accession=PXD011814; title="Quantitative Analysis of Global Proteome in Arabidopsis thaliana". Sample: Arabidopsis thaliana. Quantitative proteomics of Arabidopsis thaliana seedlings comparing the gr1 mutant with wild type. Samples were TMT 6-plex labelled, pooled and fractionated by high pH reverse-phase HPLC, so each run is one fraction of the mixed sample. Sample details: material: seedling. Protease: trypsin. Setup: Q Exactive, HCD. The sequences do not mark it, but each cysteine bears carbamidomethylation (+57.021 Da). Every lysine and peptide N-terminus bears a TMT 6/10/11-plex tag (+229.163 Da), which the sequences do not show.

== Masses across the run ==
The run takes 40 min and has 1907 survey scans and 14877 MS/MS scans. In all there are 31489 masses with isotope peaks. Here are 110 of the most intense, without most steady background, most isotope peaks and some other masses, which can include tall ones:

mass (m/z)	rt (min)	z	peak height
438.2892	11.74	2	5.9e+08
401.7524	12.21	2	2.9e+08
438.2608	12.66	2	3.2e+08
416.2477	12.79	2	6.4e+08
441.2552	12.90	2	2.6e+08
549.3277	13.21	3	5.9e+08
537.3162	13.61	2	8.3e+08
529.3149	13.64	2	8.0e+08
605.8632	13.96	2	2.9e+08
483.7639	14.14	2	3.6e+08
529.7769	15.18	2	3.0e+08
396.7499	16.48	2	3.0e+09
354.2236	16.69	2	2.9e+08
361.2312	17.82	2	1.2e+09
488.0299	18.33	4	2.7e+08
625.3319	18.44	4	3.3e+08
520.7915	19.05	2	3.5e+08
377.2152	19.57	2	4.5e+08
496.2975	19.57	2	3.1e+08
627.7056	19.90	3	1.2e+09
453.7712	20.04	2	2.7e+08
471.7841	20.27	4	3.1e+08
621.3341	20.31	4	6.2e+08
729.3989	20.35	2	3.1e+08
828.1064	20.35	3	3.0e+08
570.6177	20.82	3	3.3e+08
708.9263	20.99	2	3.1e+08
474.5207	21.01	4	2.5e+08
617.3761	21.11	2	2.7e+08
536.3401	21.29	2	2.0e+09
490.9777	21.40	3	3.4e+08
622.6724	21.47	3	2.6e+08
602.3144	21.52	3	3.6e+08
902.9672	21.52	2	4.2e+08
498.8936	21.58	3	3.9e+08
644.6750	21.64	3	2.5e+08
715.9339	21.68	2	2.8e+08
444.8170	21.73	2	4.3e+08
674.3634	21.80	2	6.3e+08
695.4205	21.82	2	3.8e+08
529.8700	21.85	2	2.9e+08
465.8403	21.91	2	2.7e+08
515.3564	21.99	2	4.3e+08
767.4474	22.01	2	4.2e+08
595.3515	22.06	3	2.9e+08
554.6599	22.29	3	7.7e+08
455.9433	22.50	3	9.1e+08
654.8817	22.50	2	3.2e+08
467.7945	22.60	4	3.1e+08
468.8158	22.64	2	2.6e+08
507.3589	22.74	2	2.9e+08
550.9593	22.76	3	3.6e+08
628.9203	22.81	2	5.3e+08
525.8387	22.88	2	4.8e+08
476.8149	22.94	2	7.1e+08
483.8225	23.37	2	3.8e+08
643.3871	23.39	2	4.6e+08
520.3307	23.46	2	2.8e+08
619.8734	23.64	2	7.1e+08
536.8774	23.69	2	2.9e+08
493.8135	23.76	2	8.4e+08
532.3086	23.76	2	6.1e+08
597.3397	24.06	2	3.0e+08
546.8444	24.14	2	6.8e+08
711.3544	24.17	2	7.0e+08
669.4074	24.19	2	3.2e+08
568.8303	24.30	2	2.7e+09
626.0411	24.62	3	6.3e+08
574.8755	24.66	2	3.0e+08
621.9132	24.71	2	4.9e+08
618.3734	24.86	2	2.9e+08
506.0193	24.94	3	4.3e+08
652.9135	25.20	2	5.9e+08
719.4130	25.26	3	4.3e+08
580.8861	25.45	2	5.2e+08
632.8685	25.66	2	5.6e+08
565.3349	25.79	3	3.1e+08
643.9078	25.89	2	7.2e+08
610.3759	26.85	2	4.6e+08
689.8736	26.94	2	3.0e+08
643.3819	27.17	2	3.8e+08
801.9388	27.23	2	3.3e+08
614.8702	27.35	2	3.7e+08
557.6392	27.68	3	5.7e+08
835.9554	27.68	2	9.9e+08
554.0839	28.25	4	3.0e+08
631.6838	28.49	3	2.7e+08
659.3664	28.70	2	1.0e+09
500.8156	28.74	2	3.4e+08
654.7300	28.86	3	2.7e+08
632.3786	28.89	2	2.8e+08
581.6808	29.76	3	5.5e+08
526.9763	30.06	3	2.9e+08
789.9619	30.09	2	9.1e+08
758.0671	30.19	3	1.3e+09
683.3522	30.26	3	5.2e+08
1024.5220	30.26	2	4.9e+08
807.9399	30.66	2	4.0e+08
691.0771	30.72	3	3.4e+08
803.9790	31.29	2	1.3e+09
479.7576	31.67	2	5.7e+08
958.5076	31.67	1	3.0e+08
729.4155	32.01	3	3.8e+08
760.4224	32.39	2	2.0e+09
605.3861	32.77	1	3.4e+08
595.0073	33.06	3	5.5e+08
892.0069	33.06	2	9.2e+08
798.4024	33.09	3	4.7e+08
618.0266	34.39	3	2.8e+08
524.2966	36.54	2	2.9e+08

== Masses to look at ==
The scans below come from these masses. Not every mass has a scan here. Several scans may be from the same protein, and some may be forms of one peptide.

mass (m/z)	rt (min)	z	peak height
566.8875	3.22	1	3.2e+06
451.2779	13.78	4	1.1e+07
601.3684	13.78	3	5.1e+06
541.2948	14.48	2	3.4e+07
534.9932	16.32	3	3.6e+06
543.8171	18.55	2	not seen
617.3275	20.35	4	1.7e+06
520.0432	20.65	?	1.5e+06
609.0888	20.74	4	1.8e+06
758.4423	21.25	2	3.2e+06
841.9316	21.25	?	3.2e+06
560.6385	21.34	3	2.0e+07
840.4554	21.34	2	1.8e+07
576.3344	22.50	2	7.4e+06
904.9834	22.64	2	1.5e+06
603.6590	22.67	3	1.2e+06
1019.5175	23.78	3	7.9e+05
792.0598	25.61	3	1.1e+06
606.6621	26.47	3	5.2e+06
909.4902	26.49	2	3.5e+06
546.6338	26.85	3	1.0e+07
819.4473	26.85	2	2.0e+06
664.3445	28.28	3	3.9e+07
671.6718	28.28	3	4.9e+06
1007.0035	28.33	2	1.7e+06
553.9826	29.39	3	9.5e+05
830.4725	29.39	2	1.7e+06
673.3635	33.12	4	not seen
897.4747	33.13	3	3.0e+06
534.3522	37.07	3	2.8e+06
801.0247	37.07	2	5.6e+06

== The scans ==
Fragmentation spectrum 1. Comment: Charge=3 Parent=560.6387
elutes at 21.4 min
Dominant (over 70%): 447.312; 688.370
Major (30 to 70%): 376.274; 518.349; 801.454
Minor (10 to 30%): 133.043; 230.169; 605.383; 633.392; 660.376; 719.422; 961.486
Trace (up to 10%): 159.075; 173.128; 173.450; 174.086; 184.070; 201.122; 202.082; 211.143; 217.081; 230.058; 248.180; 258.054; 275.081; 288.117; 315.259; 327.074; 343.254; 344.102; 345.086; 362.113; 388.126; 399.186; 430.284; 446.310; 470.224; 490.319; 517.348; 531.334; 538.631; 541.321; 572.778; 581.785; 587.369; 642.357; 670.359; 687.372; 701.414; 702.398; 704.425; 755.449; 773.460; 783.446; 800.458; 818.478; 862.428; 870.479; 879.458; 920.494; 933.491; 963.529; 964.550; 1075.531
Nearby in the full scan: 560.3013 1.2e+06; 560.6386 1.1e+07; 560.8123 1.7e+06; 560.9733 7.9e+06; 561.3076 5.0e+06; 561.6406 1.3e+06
Ranked matches:
1) ISEEICNSAAK | 99%
Peak annotations:
mz,ion
688.37,b4
447.31,y2
801.45,b5
376.27,y1
518.35,y3
133.04,imm. C(cam)
605.38,y4
719.42,y5
230.17,cleaved tag
660.38,a4
961.49,b6
702.40,y5-NH3
773.46,a5
275.08,internal-CN
862.43,y6-NH3
343.25,b1
344.10,internal-CNS-H2O
783.45,b5-H2O
879.46,y6
430.28,b2
933.49,a6
202.08,internal-NS
701.41,y5-H2O
531.33,a3
184.07,internal-NS-H2O
362.11,internal-CNS
670.36,b4-H2O
587.37,y4-H2O
315.26,a1
217.08,internal-SE
1075.53,b7
159.08,internal-SA
541.32,b3-H2O
174.09,internal-NS-CO

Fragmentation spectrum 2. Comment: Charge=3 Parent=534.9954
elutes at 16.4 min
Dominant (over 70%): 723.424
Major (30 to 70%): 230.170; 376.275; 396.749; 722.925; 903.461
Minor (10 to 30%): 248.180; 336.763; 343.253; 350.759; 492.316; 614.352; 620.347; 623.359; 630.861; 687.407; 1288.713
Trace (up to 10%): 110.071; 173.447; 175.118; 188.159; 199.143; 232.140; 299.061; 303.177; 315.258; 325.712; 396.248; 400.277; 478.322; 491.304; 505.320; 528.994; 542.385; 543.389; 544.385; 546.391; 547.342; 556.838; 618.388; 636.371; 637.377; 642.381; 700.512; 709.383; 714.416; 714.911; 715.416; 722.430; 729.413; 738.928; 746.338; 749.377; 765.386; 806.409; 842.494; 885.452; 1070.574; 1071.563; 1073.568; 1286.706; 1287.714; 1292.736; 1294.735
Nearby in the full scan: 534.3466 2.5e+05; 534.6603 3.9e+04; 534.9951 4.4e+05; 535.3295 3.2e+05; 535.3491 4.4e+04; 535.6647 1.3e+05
Ranked matches:
1) LKPGEEDK | 99%
Peak annotations:
mz,ion
230.17,cleaved tag
903.46,y6
376.28,y1
350.76,b2++
630.86,y7++
614.35,b7++
343.25,b1
492.32,b5++
620.35,y3
491.30,y2
700.51,b2
315.26,a1
806.41,y5
528.99,precursor-H2O+++
556.84,b6++
885.45,y6-H2O

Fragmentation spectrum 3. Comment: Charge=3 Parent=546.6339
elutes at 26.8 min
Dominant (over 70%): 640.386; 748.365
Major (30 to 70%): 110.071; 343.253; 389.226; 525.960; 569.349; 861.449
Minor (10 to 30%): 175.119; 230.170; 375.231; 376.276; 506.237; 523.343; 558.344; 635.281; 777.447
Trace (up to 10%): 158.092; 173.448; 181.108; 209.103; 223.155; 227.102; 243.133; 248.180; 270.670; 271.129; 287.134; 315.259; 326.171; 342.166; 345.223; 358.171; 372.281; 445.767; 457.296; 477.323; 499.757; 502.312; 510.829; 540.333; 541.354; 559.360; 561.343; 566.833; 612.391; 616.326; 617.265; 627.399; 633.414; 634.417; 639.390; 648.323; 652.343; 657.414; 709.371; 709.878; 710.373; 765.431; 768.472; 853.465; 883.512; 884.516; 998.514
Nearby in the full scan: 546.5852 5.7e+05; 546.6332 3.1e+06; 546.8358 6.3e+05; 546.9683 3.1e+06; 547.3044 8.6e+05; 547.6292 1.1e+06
Ranked matches:
1) IPEAHILEMAER | 99%
Peak annotations:
mz,ion
640.39,b4
748.37,y6
110.07,imm. H
389.23,b5++
861.45,y7
569.35,b3
343.25,b1
635.28,y5
175.12,y1
506.24,y4
230.17,cleaved tag
777.45,b5
612.39,a4
315.26,a1
445.77,b6++
209.10,internal-AH
566.83,b8++
541.35,a3
648.32,y11++
499.76,y8++
243.13,internal-LE
181.11,internal-AH-CO
158.09,y1-NH3
358.17,y3-NH3
617.27,y5-H2O
287.13,y2-NH3
998.51,y8
502.31,b7++
227.10,internal-PE

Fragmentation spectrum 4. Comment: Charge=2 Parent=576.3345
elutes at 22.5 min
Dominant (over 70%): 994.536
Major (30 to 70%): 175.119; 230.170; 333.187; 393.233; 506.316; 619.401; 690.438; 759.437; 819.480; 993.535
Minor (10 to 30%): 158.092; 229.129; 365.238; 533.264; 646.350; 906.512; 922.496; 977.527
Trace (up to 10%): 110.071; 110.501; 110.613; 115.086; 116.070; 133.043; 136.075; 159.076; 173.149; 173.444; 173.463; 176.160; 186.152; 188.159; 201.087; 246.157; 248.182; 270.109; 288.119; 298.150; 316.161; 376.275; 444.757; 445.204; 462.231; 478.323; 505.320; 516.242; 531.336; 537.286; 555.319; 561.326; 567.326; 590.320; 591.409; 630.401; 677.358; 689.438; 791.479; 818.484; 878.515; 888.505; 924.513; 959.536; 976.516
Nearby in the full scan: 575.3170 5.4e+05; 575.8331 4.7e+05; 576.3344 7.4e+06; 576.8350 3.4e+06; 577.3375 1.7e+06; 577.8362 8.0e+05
Ranked matches:
1) YLLAESAR | 99%
Peak annotations:
mz,ion
230.17,cleaved tag
175.12,y1
819.48,b5
619.40,b3
690.44,b4
506.32,b2
759.44,y7
393.23,b1
333.19,y3
906.51,b6
158.09,y1-NH3
646.35,y6
365.24,a1
533.26,y5
229.13,y2-NH3
316.16,y3-NH3
888.51,b6-H2O
567.33,precursor-H2O++
959.54,b7-H2O
478.32,a2
270.11,internal-AES-H2O
878.52,a6
159.08,internal-SA
246.16,y2
136.08,imm. Y
462.23,y4
516.24,y5-NH3
591.41,a3
445.20,y4-NH3
288.12,internal-AES
201.09,internal-AE

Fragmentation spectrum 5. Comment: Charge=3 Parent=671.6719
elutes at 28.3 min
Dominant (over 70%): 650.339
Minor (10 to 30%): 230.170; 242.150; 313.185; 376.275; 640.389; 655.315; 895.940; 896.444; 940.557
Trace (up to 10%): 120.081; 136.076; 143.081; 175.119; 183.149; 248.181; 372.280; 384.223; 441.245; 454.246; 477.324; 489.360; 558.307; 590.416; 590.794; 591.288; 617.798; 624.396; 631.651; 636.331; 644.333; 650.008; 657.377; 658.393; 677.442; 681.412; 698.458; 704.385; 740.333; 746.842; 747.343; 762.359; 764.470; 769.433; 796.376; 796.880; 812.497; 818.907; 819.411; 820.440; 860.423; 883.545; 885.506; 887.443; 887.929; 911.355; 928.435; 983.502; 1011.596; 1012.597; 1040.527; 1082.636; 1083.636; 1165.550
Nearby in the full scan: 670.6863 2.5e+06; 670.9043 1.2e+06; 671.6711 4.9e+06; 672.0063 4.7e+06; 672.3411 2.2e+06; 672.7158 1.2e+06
Ranked matches:
1) M[Oxidation]IVDEGSEGFGFTK with a sodium ion in place of a proton (+21.982 Da) (unlocalised) | 90%
Peak annotations:
mz,ion
650.34,precursor-CH4SO+++
655.32,y10++
640.39,b4-CH4SO
230.17,cleaved tag
376.28,y1
477.32,y2
681.41,y4
590.79,y9++
120.08,imm. F
819.41,y13++ iso1
818.91,y13++
885.51,y6
704.39,b4
769.43,b5-CH4SO
624.40,y3
762.36,y12++

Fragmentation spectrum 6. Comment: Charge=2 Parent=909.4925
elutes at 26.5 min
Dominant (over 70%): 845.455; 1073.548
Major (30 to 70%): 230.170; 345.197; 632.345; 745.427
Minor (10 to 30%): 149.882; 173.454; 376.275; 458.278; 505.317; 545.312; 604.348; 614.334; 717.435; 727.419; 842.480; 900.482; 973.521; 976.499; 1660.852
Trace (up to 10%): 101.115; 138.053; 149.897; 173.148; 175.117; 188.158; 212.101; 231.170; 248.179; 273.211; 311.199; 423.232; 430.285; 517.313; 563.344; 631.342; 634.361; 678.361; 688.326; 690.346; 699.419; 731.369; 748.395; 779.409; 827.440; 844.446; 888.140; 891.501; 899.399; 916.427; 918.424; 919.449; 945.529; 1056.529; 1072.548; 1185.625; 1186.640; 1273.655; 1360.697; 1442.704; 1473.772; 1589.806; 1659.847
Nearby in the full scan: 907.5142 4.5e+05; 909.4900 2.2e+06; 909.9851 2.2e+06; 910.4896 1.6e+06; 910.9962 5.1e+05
Ranked matches:
1) DLSSLPMPNEEK | 99%
Peak annotations:
mz,ion
1073.55,y7
845.46,y5
632.35,b4
745.43,b5
230.17,cleaved tag
345.20,b1
376.28,y1
717.44,a5
973.52,b7
545.31,b3
727.42,b5-H2O
458.28,b2
614.33,b4-H2O
505.32,y2
976.50,y6
900.48,precursor-H2O++
604.35,a4
842.48,b6
1273.66,y9
430.29,a2
1360.70,y10
1186.64,y8
945.53,a7
1473.77,y11
634.36,y3
1442.70,b11
1056.53,y7-NH3
748.40,y4
827.44,y5-H2O
212.10,internal-PN
731.37,y4-NH3
517.31,a3

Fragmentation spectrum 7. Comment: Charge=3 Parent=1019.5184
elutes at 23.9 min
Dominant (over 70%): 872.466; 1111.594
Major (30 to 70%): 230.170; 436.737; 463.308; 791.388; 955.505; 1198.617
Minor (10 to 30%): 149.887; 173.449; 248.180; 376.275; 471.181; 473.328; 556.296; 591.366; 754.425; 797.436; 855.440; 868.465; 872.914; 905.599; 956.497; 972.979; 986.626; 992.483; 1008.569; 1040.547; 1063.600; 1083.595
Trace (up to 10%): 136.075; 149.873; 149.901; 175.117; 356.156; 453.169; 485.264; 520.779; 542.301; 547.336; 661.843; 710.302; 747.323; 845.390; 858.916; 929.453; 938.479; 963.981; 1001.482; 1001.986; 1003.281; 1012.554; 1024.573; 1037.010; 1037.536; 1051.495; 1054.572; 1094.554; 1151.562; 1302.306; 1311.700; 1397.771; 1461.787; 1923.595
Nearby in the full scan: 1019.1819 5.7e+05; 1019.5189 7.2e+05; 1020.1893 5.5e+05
Ranked matches:
1) RLEEDPAAPGGGSDYLSGVSNYQSK picked at isotope +1 | 99%
Peak annotations:
mz,ion
872.47,b5
1111.59,b8
955.51,y6
791.39,b14++
1198.62,y9
436.74,b5++
230.17,cleaved tag
463.31,y2
591.37,y3
872.91,b15++
1083.60,a8
376.28,y1
868.47,y5
972.98,b17++
471.18,internal-PGGGSD
556.30,b8++
754.43,y4
1040.55,b7
992.48,b18-H2O++
855.44,b5-NH3
858.92,y14-NH3++
929.45,b16++
1001.99,b18++ iso1
1054.57,y7
938.48,y6-NH3
1012.55,a7
136.08,imm. Y
1037.54,y7-NH3
963.98,b17-H2O++
1094.55,b20++
520.78,b7++
661.84,b11++
1311.70,y10
485.26,b6++
1001.48,b18++
1151.56,b21++
356.16,internal-PGGGS

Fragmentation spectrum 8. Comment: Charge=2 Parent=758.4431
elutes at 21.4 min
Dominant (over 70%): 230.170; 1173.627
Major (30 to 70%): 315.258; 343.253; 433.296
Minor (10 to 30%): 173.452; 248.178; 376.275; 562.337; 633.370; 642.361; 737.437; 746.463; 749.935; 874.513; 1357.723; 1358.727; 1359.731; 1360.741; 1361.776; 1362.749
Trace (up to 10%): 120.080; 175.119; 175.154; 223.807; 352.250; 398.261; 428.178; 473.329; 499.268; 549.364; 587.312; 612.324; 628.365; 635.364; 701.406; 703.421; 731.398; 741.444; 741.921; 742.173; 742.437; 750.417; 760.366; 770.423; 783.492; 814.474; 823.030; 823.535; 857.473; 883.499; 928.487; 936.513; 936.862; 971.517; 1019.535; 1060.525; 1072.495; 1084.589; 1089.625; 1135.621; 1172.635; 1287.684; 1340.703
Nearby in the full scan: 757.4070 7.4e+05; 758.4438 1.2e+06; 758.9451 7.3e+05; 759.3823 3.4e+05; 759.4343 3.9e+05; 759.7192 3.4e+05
Ranked matches:
1) IPSDQIAEGK | 99%
Peak annotations:
mz,ion
230.17,cleaved tag
1173.63,y9
343.25,b1
315.26,a1
433.30,y2
376.28,y1
633.37,y4
874.51,y6
562.34,y3
749.94,precursor-NH3++
642.36,b4
746.46,y5
770.42,b5
428.18,internal-PSDQ
883.50,b6
971.52,y7-H2O
587.31,y9++

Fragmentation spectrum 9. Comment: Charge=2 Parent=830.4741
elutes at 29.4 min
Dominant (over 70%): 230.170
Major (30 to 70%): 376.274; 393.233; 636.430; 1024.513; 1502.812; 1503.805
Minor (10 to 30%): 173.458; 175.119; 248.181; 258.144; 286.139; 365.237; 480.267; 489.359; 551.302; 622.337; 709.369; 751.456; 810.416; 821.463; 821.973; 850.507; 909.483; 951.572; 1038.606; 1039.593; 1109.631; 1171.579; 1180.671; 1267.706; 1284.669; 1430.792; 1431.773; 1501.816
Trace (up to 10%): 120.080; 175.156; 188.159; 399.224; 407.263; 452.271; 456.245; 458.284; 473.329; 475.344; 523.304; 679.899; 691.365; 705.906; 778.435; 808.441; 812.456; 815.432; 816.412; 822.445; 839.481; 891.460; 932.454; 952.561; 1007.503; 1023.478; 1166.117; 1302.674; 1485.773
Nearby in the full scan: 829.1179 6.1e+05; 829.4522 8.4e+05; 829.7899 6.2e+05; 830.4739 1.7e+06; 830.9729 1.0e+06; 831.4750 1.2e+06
Ranked matches:
1) YSAASTVDFLK | 99%
Peak annotations:
mz,ion
230.17,cleaved tag
1024.51,b8
636.43,y3
376.27,y1
393.23,b1
551.30,b3
751.46,y4
1267.71,y10
1038.61,y7
622.34,b4
1171.58,b9
489.36,y2
821.97,precursor-H2O++ iso1
365.24,a1
709.37,b5
810.42,b6
821.46,precursor-H2O++
480.27,b2
1284.67,b10
1109.63,y8
909.48,b7
1180.67,y9
951.57,y6
120.08,imm. F
523.30,a3
452.27,a2
691.37,b5-H2O

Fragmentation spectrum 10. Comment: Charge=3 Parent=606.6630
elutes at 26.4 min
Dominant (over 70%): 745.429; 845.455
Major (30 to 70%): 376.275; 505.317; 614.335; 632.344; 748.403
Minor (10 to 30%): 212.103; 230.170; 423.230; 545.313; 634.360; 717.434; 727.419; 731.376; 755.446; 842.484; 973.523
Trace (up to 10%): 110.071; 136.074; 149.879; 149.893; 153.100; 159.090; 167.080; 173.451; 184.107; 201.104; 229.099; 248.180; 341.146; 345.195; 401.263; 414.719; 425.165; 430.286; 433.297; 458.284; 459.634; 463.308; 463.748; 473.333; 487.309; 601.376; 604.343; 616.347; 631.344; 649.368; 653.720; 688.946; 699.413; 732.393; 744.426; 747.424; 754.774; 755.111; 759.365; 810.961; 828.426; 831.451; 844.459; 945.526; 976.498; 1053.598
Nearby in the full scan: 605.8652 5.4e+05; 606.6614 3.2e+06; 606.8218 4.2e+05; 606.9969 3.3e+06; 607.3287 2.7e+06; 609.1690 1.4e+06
The same neutral mass as scan 6, in a different charge state and at about the same time. The peaks in common include that scan's b6, b7, y1, y2, y3, y4, y5 and y6.
Ranked matches:
1) DLSSLPMPNEEK | 99%
Peak annotations:
mz,ion
745.43,b5
845.46,y5
632.34,b4
376.28,y1
748.40,y4
505.32,y2
614.34,b4-H2O
634.36,y3
423.23,y5++
230.17,cleaved tag
727.42,b5-H2O
717.43,a5
973.52,b7
212.10,internal-PN
842.48,b6
545.31,b3
731.38,y4-NH3
414.72,y5-NH3++
828.43,y5-NH3
201.10,internal-PM-CO
616.35,y3-H2O
341.15,internal-PNE
945.53,a7
458.28,b2
345.20,b1
229.10,internal-PM
430.29,a2
487.31,y2-H2O
976.50,y6
184.11,internal-PN-CO

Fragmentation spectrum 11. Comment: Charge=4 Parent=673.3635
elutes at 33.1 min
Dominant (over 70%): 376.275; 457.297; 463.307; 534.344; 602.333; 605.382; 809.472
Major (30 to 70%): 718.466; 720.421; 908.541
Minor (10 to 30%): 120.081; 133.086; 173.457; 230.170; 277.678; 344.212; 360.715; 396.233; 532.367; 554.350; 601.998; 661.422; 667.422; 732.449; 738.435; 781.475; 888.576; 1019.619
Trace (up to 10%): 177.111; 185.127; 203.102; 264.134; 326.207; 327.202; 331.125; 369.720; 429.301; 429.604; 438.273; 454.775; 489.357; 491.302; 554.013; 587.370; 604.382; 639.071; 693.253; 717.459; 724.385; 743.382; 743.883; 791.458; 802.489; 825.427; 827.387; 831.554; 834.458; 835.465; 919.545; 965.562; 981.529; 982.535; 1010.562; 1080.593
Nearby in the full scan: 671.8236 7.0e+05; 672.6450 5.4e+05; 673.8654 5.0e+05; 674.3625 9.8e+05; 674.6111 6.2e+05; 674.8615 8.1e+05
Ranked matches:
1) NLPPSAVGDSGNFDAMGLLAASK | 99%
Peak annotations:
mz,ion
809.47,b6
457.30,b2
605.38,y4
534.34,y3
463.31,y2
376.28,y1
720.42,b5-H2O
718.47,y5
908.54,b7
738.44,b5
888.58,y7
230.17,cleaved tag
120.08,imm. F
554.35,b3
344.21,b1
781.48,a6
1019.62,y8
791.46,b6-H2O
1080.59,b9
831.55,y6
429.30,a2
965.56,b8
185.13,internal-LA
587.37,y4-H2O

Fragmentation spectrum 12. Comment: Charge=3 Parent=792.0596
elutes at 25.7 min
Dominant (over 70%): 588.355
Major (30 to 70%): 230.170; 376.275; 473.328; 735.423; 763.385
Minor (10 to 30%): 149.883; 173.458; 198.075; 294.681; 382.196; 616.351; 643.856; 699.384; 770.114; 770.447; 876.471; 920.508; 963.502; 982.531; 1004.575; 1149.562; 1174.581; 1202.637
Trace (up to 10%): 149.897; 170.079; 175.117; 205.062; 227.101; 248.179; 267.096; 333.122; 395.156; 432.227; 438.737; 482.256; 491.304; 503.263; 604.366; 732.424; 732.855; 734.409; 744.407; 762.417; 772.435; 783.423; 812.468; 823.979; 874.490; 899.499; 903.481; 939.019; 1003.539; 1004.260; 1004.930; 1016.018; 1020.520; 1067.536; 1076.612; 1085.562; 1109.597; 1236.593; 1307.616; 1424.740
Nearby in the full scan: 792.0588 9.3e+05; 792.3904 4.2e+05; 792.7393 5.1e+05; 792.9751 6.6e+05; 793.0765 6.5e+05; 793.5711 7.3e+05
Ranked matches:
1) SDALM[Oxidation]LSGESAM[Oxidation]GQFPDK | 99%
Peak annotations:
mz,ion
588.36,y3
376.28,y1
230.17,cleaved tag
735.42,y4
763.39,b5
616.35,b4
876.47,b6
920.51,y6
1149.56,b9
963.50,b7
699.38,b5-CH4SO
294.68,y3++
1085.56,b9-CH4SO
491.30,y2
503.26,b3
1236.59,b10
333.12,internal-M[Oxidation]GQ
812.47,b6-CH4SO
432.23,b2
899.50,b7-CH4SO
1067.54,y7
1003.54,y7-CH4SO
1020.52,b8
903.48,y6-NH3
205.06,internal-M[Oxidation]G

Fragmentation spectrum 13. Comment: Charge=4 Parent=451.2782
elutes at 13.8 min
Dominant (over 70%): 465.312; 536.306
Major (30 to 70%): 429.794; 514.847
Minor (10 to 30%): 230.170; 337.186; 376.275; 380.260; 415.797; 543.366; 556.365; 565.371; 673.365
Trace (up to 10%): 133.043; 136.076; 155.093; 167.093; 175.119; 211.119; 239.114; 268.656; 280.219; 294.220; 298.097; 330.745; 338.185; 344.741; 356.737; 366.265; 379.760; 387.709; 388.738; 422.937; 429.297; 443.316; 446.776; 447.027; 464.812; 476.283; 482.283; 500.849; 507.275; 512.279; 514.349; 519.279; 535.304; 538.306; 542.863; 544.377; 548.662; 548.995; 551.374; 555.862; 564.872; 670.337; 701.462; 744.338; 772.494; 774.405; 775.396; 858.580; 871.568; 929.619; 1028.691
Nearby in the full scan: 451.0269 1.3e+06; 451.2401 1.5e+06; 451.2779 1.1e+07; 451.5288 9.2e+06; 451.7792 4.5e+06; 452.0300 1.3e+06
Ranked matches:
1) KTAVAVTHCK | 99%
Peak annotations:
mz,ion
465.31,b5++
536.31,y2
429.79,b4++
514.85,b6++
376.28,y1
565.37,b7++
230.17,cleaved tag
556.37,b7-H2O++
380.26,b3++
337.19,y3++
673.37,y3
929.62,b5
774.41,y4
387.71,y4++
239.11,internal-TH
133.04,imm. C(cam)
344.74,b2++
858.58,b4
476.28,b9+++
447.03,precursor-H2O++++ iso1
338.19,internal-VTH
298.10,internal-HC
211.12,internal-TH-CO
294.22,b1++
519.28,y2-NH3
422.94,b8+++
446.78,precursor-H2O++++
1028.69,b6
268.66,y2++

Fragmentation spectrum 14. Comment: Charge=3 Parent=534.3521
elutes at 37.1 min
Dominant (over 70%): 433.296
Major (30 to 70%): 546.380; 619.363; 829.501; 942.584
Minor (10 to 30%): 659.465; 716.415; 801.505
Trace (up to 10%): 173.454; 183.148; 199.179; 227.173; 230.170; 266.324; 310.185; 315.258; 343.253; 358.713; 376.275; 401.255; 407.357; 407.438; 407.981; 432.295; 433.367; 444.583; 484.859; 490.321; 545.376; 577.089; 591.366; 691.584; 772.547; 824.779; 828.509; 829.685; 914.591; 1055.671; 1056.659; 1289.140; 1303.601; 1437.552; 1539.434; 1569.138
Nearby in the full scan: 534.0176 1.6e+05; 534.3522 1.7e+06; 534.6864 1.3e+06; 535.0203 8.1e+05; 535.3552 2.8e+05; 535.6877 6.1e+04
Ranked matches:
1) IFEPILLLGK | 99%
Peak annotations:
mz,ion
433.30,y2
829.50,b5
619.36,b3
546.38,y3
942.58,b6
659.47,y4
716.42,b4
801.51,a5
230.17,cleaved tag
772.55,y5
490.32,b2
376.28,y1
199.18,internal-IL-CO
343.25,b1
1055.67,b7
227.17,internal-IL
914.59,a6
591.37,a3
315.26,a1

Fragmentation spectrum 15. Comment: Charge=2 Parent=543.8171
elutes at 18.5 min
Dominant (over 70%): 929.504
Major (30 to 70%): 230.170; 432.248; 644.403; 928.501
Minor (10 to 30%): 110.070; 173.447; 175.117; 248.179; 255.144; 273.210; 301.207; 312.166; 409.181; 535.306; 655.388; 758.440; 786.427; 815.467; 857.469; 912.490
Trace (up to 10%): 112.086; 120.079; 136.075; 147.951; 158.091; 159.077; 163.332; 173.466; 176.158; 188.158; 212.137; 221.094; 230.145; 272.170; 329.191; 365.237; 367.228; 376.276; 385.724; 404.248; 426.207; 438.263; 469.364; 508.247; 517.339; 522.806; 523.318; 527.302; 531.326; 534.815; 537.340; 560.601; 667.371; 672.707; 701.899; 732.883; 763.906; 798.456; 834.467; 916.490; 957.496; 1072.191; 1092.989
Ranked matches:
1) AMIVNGPR | 99%
Peak annotations:
mz,ion
230.17,cleaved tag
644.40,b4
432.25,b2
786.43,y7
255.14,y2-NH3
815.47,b6
758.44,b5
535.31,precursor-NH3++
301.21,b1
312.17,y3-NH3
175.12,y1
655.39,y6
273.21,a1
426.21,y4-NH3
329.19,y3
272.17,y2
158.09,y1-NH3
404.25,a2
517.34,a3
534.82,precursor-H2O++
112.09,imm. R-NH3

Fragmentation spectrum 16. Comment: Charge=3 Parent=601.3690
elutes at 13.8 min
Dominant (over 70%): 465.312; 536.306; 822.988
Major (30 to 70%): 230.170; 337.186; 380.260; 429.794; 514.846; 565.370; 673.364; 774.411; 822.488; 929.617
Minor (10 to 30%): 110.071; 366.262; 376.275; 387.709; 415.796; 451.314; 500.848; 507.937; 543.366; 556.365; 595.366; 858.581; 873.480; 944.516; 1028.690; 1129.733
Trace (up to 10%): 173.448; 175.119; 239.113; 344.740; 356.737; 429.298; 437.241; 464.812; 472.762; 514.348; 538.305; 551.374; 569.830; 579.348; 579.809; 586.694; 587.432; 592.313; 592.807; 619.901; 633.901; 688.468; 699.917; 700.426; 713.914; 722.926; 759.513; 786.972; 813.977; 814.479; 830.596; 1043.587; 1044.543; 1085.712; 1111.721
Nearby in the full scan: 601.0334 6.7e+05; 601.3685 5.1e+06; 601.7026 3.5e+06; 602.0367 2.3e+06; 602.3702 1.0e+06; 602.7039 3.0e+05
The same neutral mass as scan 13, in a different charge state and at about the same time. Shared peaks include scan 13's b6++, b7++, y1, y2, y3, y3++, y4 and y4++.
Ranked matches:
1) KTAVAVTHCK | 99%
Peak annotations:
mz,ion
465.31,b5++
536.31,y2
673.36,y3
774.41,y4
514.85,b6++
565.37,b7++
429.79,b4++
230.17,cleaved tag
337.19,y3++
380.26,b3++
929.62,b5
376.28,y1
1028.69,b6
944.52,y6
1129.73,b7
387.71,y4++
595.37,precursor-H2O+++
556.37,b7-H2O++
858.58,b4
873.48,y5
110.07,imm. H
633.90,b8++
759.51,b3
344.74,b2++
1043.59,y7
239.11,internal-TH
437.24,y5++
1111.72,b7-H2O
713.91,b9++
472.76,y6++
587.43,b1
688.47,b2

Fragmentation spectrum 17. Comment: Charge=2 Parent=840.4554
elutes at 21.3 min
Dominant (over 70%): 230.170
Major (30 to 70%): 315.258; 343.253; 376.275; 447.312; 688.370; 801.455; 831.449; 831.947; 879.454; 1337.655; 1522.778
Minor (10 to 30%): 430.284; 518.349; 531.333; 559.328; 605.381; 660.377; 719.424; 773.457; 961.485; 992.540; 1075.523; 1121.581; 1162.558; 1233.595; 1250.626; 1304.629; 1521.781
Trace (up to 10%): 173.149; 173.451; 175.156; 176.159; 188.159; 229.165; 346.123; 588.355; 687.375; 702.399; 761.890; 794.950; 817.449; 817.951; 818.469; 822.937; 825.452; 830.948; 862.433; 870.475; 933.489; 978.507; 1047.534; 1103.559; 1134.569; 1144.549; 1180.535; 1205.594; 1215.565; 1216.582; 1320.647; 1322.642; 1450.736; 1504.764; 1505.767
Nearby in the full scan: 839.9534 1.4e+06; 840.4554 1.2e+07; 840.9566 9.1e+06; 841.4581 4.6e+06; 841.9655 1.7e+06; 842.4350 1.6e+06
The same neutral mass as scan 1, at another charge and at about the same time. The peaks in common include that scan's b6, b7, y1, y2, y3, y4, y5 and y6.
Ranked matches:
1) ISEEICNSAAK | 99%
Peak annotations:
mz,ion
230.17,cleaved tag
688.37,b4
831.95,precursor-NH3++
879.45,y6
1337.66,y10
343.25,b1
376.28,y1
315.26,a1
801.46,b5
831.45,precursor-H2O++
447.31,y2
559.33,b3
992.54,y7
605.38,y4
719.42,y5
518.35,y3
961.49,b6
1233.60,b9
430.28,b2
1121.58,y8
1075.52,b7
1162.56,b8
1304.63,b10
660.38,a4
531.33,a3
1250.63,y9
773.46,a5
933.49,a6
862.43,y6-NH3
1134.57,a8
1144.55,b8-H2O
346.12,internal-SEE
1205.59,a9
702.40,y5-NH3
1047.53,a7
588.36,y4-NH3

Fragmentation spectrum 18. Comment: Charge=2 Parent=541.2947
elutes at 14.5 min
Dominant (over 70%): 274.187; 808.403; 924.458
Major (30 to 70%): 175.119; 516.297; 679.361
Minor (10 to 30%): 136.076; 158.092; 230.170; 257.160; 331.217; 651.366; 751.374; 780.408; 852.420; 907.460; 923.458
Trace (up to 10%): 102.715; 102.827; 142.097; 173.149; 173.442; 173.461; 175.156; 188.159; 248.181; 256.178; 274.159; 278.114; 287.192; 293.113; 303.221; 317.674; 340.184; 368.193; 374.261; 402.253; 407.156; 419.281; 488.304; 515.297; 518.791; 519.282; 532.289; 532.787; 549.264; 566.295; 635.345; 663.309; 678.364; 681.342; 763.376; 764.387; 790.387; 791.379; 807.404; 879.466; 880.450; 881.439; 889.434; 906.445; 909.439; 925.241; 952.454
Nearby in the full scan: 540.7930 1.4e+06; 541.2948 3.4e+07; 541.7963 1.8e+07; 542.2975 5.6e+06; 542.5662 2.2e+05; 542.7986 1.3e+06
Ranked matches:
1) TANYEVR | 99%
Peak annotations:
mz,ion
808.40,b5
274.19,y2
175.12,y1
516.30,b3
679.36,b4
780.41,a5
230.17,cleaved tag
651.37,a4
136.08,imm. Y
751.37,y6
257.16,y2-NH3
158.09,y1-NH3
331.22,b1
402.25,b2
532.79,precursor-NH3++
532.29,precursor-H2O++
303.22,a1
791.38,b5-NH3
663.31,y5-NH3
566.30,y4
488.30,a3
293.11,internal-YE
407.16,internal-NYE
374.26,a2
790.39,b5-H2O
278.11,internal-NY
256.18,y2-H2O
549.26,y4-NH3

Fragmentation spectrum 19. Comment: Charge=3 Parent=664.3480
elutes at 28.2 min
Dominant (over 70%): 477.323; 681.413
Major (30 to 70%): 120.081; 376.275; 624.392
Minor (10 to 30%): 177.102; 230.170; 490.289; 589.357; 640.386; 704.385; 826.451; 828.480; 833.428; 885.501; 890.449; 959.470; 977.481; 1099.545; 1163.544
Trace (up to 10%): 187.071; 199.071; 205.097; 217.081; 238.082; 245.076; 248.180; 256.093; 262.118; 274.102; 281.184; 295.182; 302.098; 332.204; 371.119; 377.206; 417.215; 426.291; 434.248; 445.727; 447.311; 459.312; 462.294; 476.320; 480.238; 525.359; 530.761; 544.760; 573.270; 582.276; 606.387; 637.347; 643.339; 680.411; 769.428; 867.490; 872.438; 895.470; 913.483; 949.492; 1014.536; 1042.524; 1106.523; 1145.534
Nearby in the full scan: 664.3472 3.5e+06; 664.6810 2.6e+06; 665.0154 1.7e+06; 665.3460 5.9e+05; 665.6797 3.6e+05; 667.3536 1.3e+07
Relative to scan 5, this peptide measures about 21.97 Da lighter. The peaks in common include scan 5's b4, y1, y2, y3, y4 and y6.
Ranked matches:
1) M[Oxidation]IVDEGSEGFGFTK | 90%
Peak annotations:
mz,ion
681.41,y4
477.32,y2
376.28,y1
120.08,imm. F
624.39,y3
589.36,b3
704.39,b4
890.45,b6
1163.54,b9
885.50,y6
640.39,b4-CH4SO
230.17,cleaved tag
490.29,b2
833.43,b5
959.47,b7-H2O
177.10,internal-GF-CO
1099.55,b9-CH4SO
977.48,b7
828.48,y5
826.45,b6-CH4SO
769.43,b5-CH4SO
205.10,internal-GF
199.07,internal-SE-H2O
1106.52,b8
525.36,b3-CH4SO
377.21,b1
913.48,b7-CH4SO
256.09,internal-EGS-H2O
245.08,internal-DE
1042.52,b8-CH4SO
274.10,internal-EGS
217.08,internal-SE
187.07,internal-EG
1014.54,y7
332.20,y4-H2O++
262.12,internal-GFG
426.29,b2-CH4SO
872.44,b6-H2O
302.10,internal-DEG
462.29,a2
434.25,y6-H2O++
606.39,y3-H2O
1145.53,b9-H2O
867.49,y6-H2O
459.31,y2-H2O

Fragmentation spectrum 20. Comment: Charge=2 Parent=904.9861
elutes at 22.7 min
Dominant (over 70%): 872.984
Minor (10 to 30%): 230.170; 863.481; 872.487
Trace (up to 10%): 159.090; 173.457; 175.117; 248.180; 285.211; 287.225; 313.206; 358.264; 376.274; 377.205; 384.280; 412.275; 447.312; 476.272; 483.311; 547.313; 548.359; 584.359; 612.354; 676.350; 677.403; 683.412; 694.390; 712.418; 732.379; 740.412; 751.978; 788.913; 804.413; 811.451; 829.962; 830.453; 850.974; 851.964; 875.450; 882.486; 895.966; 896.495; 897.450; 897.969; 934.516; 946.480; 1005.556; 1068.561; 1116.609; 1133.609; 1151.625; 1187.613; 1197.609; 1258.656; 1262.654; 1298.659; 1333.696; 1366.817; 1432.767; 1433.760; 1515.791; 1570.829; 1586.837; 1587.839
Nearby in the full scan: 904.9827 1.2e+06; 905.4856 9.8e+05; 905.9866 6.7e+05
Ranked matches:
1) M[Oxidation]VAEQAAWETAK | 99%
Peak annotations:
mz,ion
872.98,precursor-CH4SO++
230.17,cleaved tag
863.48,y5
934.52,y6
548.36,y3
376.27,y1
882.49,b7-CH4SO
740.41,b5-CH4SO
677.40,y4
1005.56,y7
358.26,y1-H2O
612.35,b4-CH4SO
811.45,b6-CH4SO
1333.70,y10
412.28,b2-CH4SO
1133.61,y8
447.31,y2
1197.61,b9-CH4SO
483.31,b3-CH4SO
377.21,b1
1262.65,y9
804.41,b5
1433.76,y11 iso1
1432.77,y11
946.48,b7
1068.56,b8-CH4SO
476.27,b2
875.45,b6
676.35,b4
1298.66,b10-CH4SO
159.09,imm. W
547.31,b3

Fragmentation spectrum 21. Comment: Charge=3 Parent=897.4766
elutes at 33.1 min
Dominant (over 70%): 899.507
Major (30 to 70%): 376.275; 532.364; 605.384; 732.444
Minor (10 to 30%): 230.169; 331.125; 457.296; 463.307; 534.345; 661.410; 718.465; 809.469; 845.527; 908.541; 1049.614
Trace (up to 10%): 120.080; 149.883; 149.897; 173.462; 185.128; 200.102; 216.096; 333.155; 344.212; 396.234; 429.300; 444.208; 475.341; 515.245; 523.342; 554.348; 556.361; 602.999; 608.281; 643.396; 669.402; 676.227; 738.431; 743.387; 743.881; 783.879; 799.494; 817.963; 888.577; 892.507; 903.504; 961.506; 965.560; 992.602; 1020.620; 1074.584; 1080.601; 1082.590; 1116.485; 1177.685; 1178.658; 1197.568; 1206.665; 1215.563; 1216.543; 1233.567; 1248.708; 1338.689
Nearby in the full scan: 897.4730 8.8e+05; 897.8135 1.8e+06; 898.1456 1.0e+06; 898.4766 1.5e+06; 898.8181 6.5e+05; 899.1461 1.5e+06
The same neutral mass as scan 11, at another charge and at about the same time. Recurring here: scan 11's b8, b9, y1, y2, y3, y4, y5 and y7.
Ranked matches:
1) NLPPSAVGDSGNFDAMGLLAASK | 99%
Peak annotations:
mz,ion
376.28,y1
605.38,y4
457.30,b2
534.35,y3
908.54,b7
463.31,y2
230.17,cleaved tag
718.47,y5
809.47,b6
888.58,y7
344.21,b1
120.08,imm. F
1080.60,b9
738.43,b5
429.30,a2
965.56,b8
554.35,b3
1338.69,b12

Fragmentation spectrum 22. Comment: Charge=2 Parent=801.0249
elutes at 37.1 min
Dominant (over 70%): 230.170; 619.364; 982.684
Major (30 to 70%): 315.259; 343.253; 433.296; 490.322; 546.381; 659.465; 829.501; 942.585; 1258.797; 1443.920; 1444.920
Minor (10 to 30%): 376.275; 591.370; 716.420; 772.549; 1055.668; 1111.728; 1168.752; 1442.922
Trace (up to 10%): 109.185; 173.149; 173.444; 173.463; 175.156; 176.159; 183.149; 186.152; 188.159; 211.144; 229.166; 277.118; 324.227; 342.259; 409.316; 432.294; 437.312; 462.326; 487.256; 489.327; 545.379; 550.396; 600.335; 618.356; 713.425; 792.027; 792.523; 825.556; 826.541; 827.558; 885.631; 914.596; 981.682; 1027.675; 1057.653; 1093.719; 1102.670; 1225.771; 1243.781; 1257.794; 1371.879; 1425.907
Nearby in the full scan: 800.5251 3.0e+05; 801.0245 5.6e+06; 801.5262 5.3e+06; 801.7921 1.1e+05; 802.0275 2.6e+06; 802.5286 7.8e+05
Same neutral mass as scan 14, at another charge and at about the same time. Recurring here: scan 14's b5, b6, b7, y1, y2, y3, y4 and y5.
Ranked matches:
1) IFEPILLLGK | 99%
Peak annotations:
mz,ion
982.68,y7
619.36,b3
230.17,cleaved tag
343.25,b1
433.30,y2
490.32,b2
546.38,y3
315.26,a1
1258.80,y9
659.47,y4
942.59,b6
829.50,b5
1055.67,b7
772.55,y5
591.37,a3
1111.73,y8
376.28,y1
1168.75,b8
716.42,b4
324.23,internal-PIL
462.33,a2
885.63,y6
437.31,internal-PILL
211.14,internal-PI
183.15,internal-PI-CO
914.60,a6
1093.72,y8-H2O
1225.77,b9
487.26,internal-FEPI
550.40,internal-PILLL
1027.68,a7
277.12,internal-FE

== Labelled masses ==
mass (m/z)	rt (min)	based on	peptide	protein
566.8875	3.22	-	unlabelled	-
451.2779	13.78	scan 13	KTAVAVTHCK	RPS16A (or a close relative)
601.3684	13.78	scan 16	KTAVAVTHCK	RPS16A (or a close relative)
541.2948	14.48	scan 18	TANYEVR	HBP5
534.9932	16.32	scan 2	LKPGEEDK	LTI65
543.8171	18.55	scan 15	AMIVNGPR	TSN2
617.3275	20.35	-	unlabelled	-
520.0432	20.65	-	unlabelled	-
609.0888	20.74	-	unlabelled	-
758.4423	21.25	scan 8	IPSDQIAEGK	LTI65
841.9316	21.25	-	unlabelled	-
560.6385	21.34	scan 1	ISEEICNSAAK	PKP1
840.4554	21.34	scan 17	ISEEICNSAAK	PKP1
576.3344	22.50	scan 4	YLLAESAR	CCR1
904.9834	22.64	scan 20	M[Oxidation]VAEQAAWETAK	CCR1
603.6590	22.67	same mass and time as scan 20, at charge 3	M[Oxidation]VAEQAAWETAK	CCR1
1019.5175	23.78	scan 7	RLEEDPAAPGGGSDYLSGVSNYQSK picked at isotope +1	LTI65
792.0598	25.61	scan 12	SDALM[Oxidation]LSGESAM[Oxidation]GQFPDK	PKP1
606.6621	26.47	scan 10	DLSSLPMPNEEK	HBP5
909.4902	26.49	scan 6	DLSSLPMPNEEK	HBP5
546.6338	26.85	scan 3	IPEAHILEMAER	TSN2
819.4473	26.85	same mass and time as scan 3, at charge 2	IPEAHILEMAER	TSN2
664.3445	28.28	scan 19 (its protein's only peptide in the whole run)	M[Oxidation]IVDEGSEGFGFTK	hypothetical protein (A0A654EN28) (rests on one peptide)
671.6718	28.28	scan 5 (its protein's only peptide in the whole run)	M[Oxidation]IVDEGSEGFGFTK, carrying a sodium ion in place of a proton (+21.982 Da) at an undetermined site	hypothetical protein (A0A654EN28) (rests on one peptide)
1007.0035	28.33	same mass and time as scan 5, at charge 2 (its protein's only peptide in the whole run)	M[Oxidation]IVDEGSEGFGFTK + a sodium ion in place of a proton (+21.982 Da) (site open)	hypothetical protein (A0A654EN28) (rests on one peptide)
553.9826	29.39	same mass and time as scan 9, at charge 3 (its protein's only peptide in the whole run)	YSAASTVDFLK	MUB3 (rests on one peptide)
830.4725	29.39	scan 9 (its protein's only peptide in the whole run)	YSAASTVDFLK	MUB3 (rests on one peptide)
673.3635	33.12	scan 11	NLPPSAVGDSGNFDAMGLLAASK	TSN2
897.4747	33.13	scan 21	NLPPSAVGDSGNFDAMGLLAASK	TSN2
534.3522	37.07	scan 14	IFEPILLLGK	RPS16A
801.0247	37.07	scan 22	IFEPILLLGK	RPS16A

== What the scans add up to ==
- Scans 1, 12 and 17: 2 peptides of Plastidial pyruvate kinase 1, chloroplastic (PKP1, Q9LIK0). These scans cover residues 430-447 and 485-495 of its 596 residues.
- Scans 2, 7 and 8: 3 peptides of Low-temperature-induced 65 kDa protein (LTI65, Q04980). These scans cover residues 228-252, 494-501 and 534-543 of its 619 residues.
- Scans 3, 11, 15 and 21: 3 peptides of Ribonuclease TUDOR 2 (TSN2, Q9FLT0). These scans cover residues 164-186, 688-699 and 798-805 of its 985 residues.
- Scans 4 and 20: 2 peptides of Cinnamoyl-CoA reductase 1 (CCR1, Q9S9N9). These scans cover residues 166-177 and 248-255 of its 344 residues.
- Scans 6, 10 and 18: 2 peptides of SOUL heme-binding family protein (HBP5, F4K452). These scans cover residues 216-222 and 290-301 of its 395 residues.
- Scans 13, 14, 16 and 22: 2 peptides of Small ribosomal subunit protein uS9z (RPS16A, Q9SK22). These scans cover residues 17-26 and 51-60 of its 146 residues. 1 of the peptides could also come from a close relative.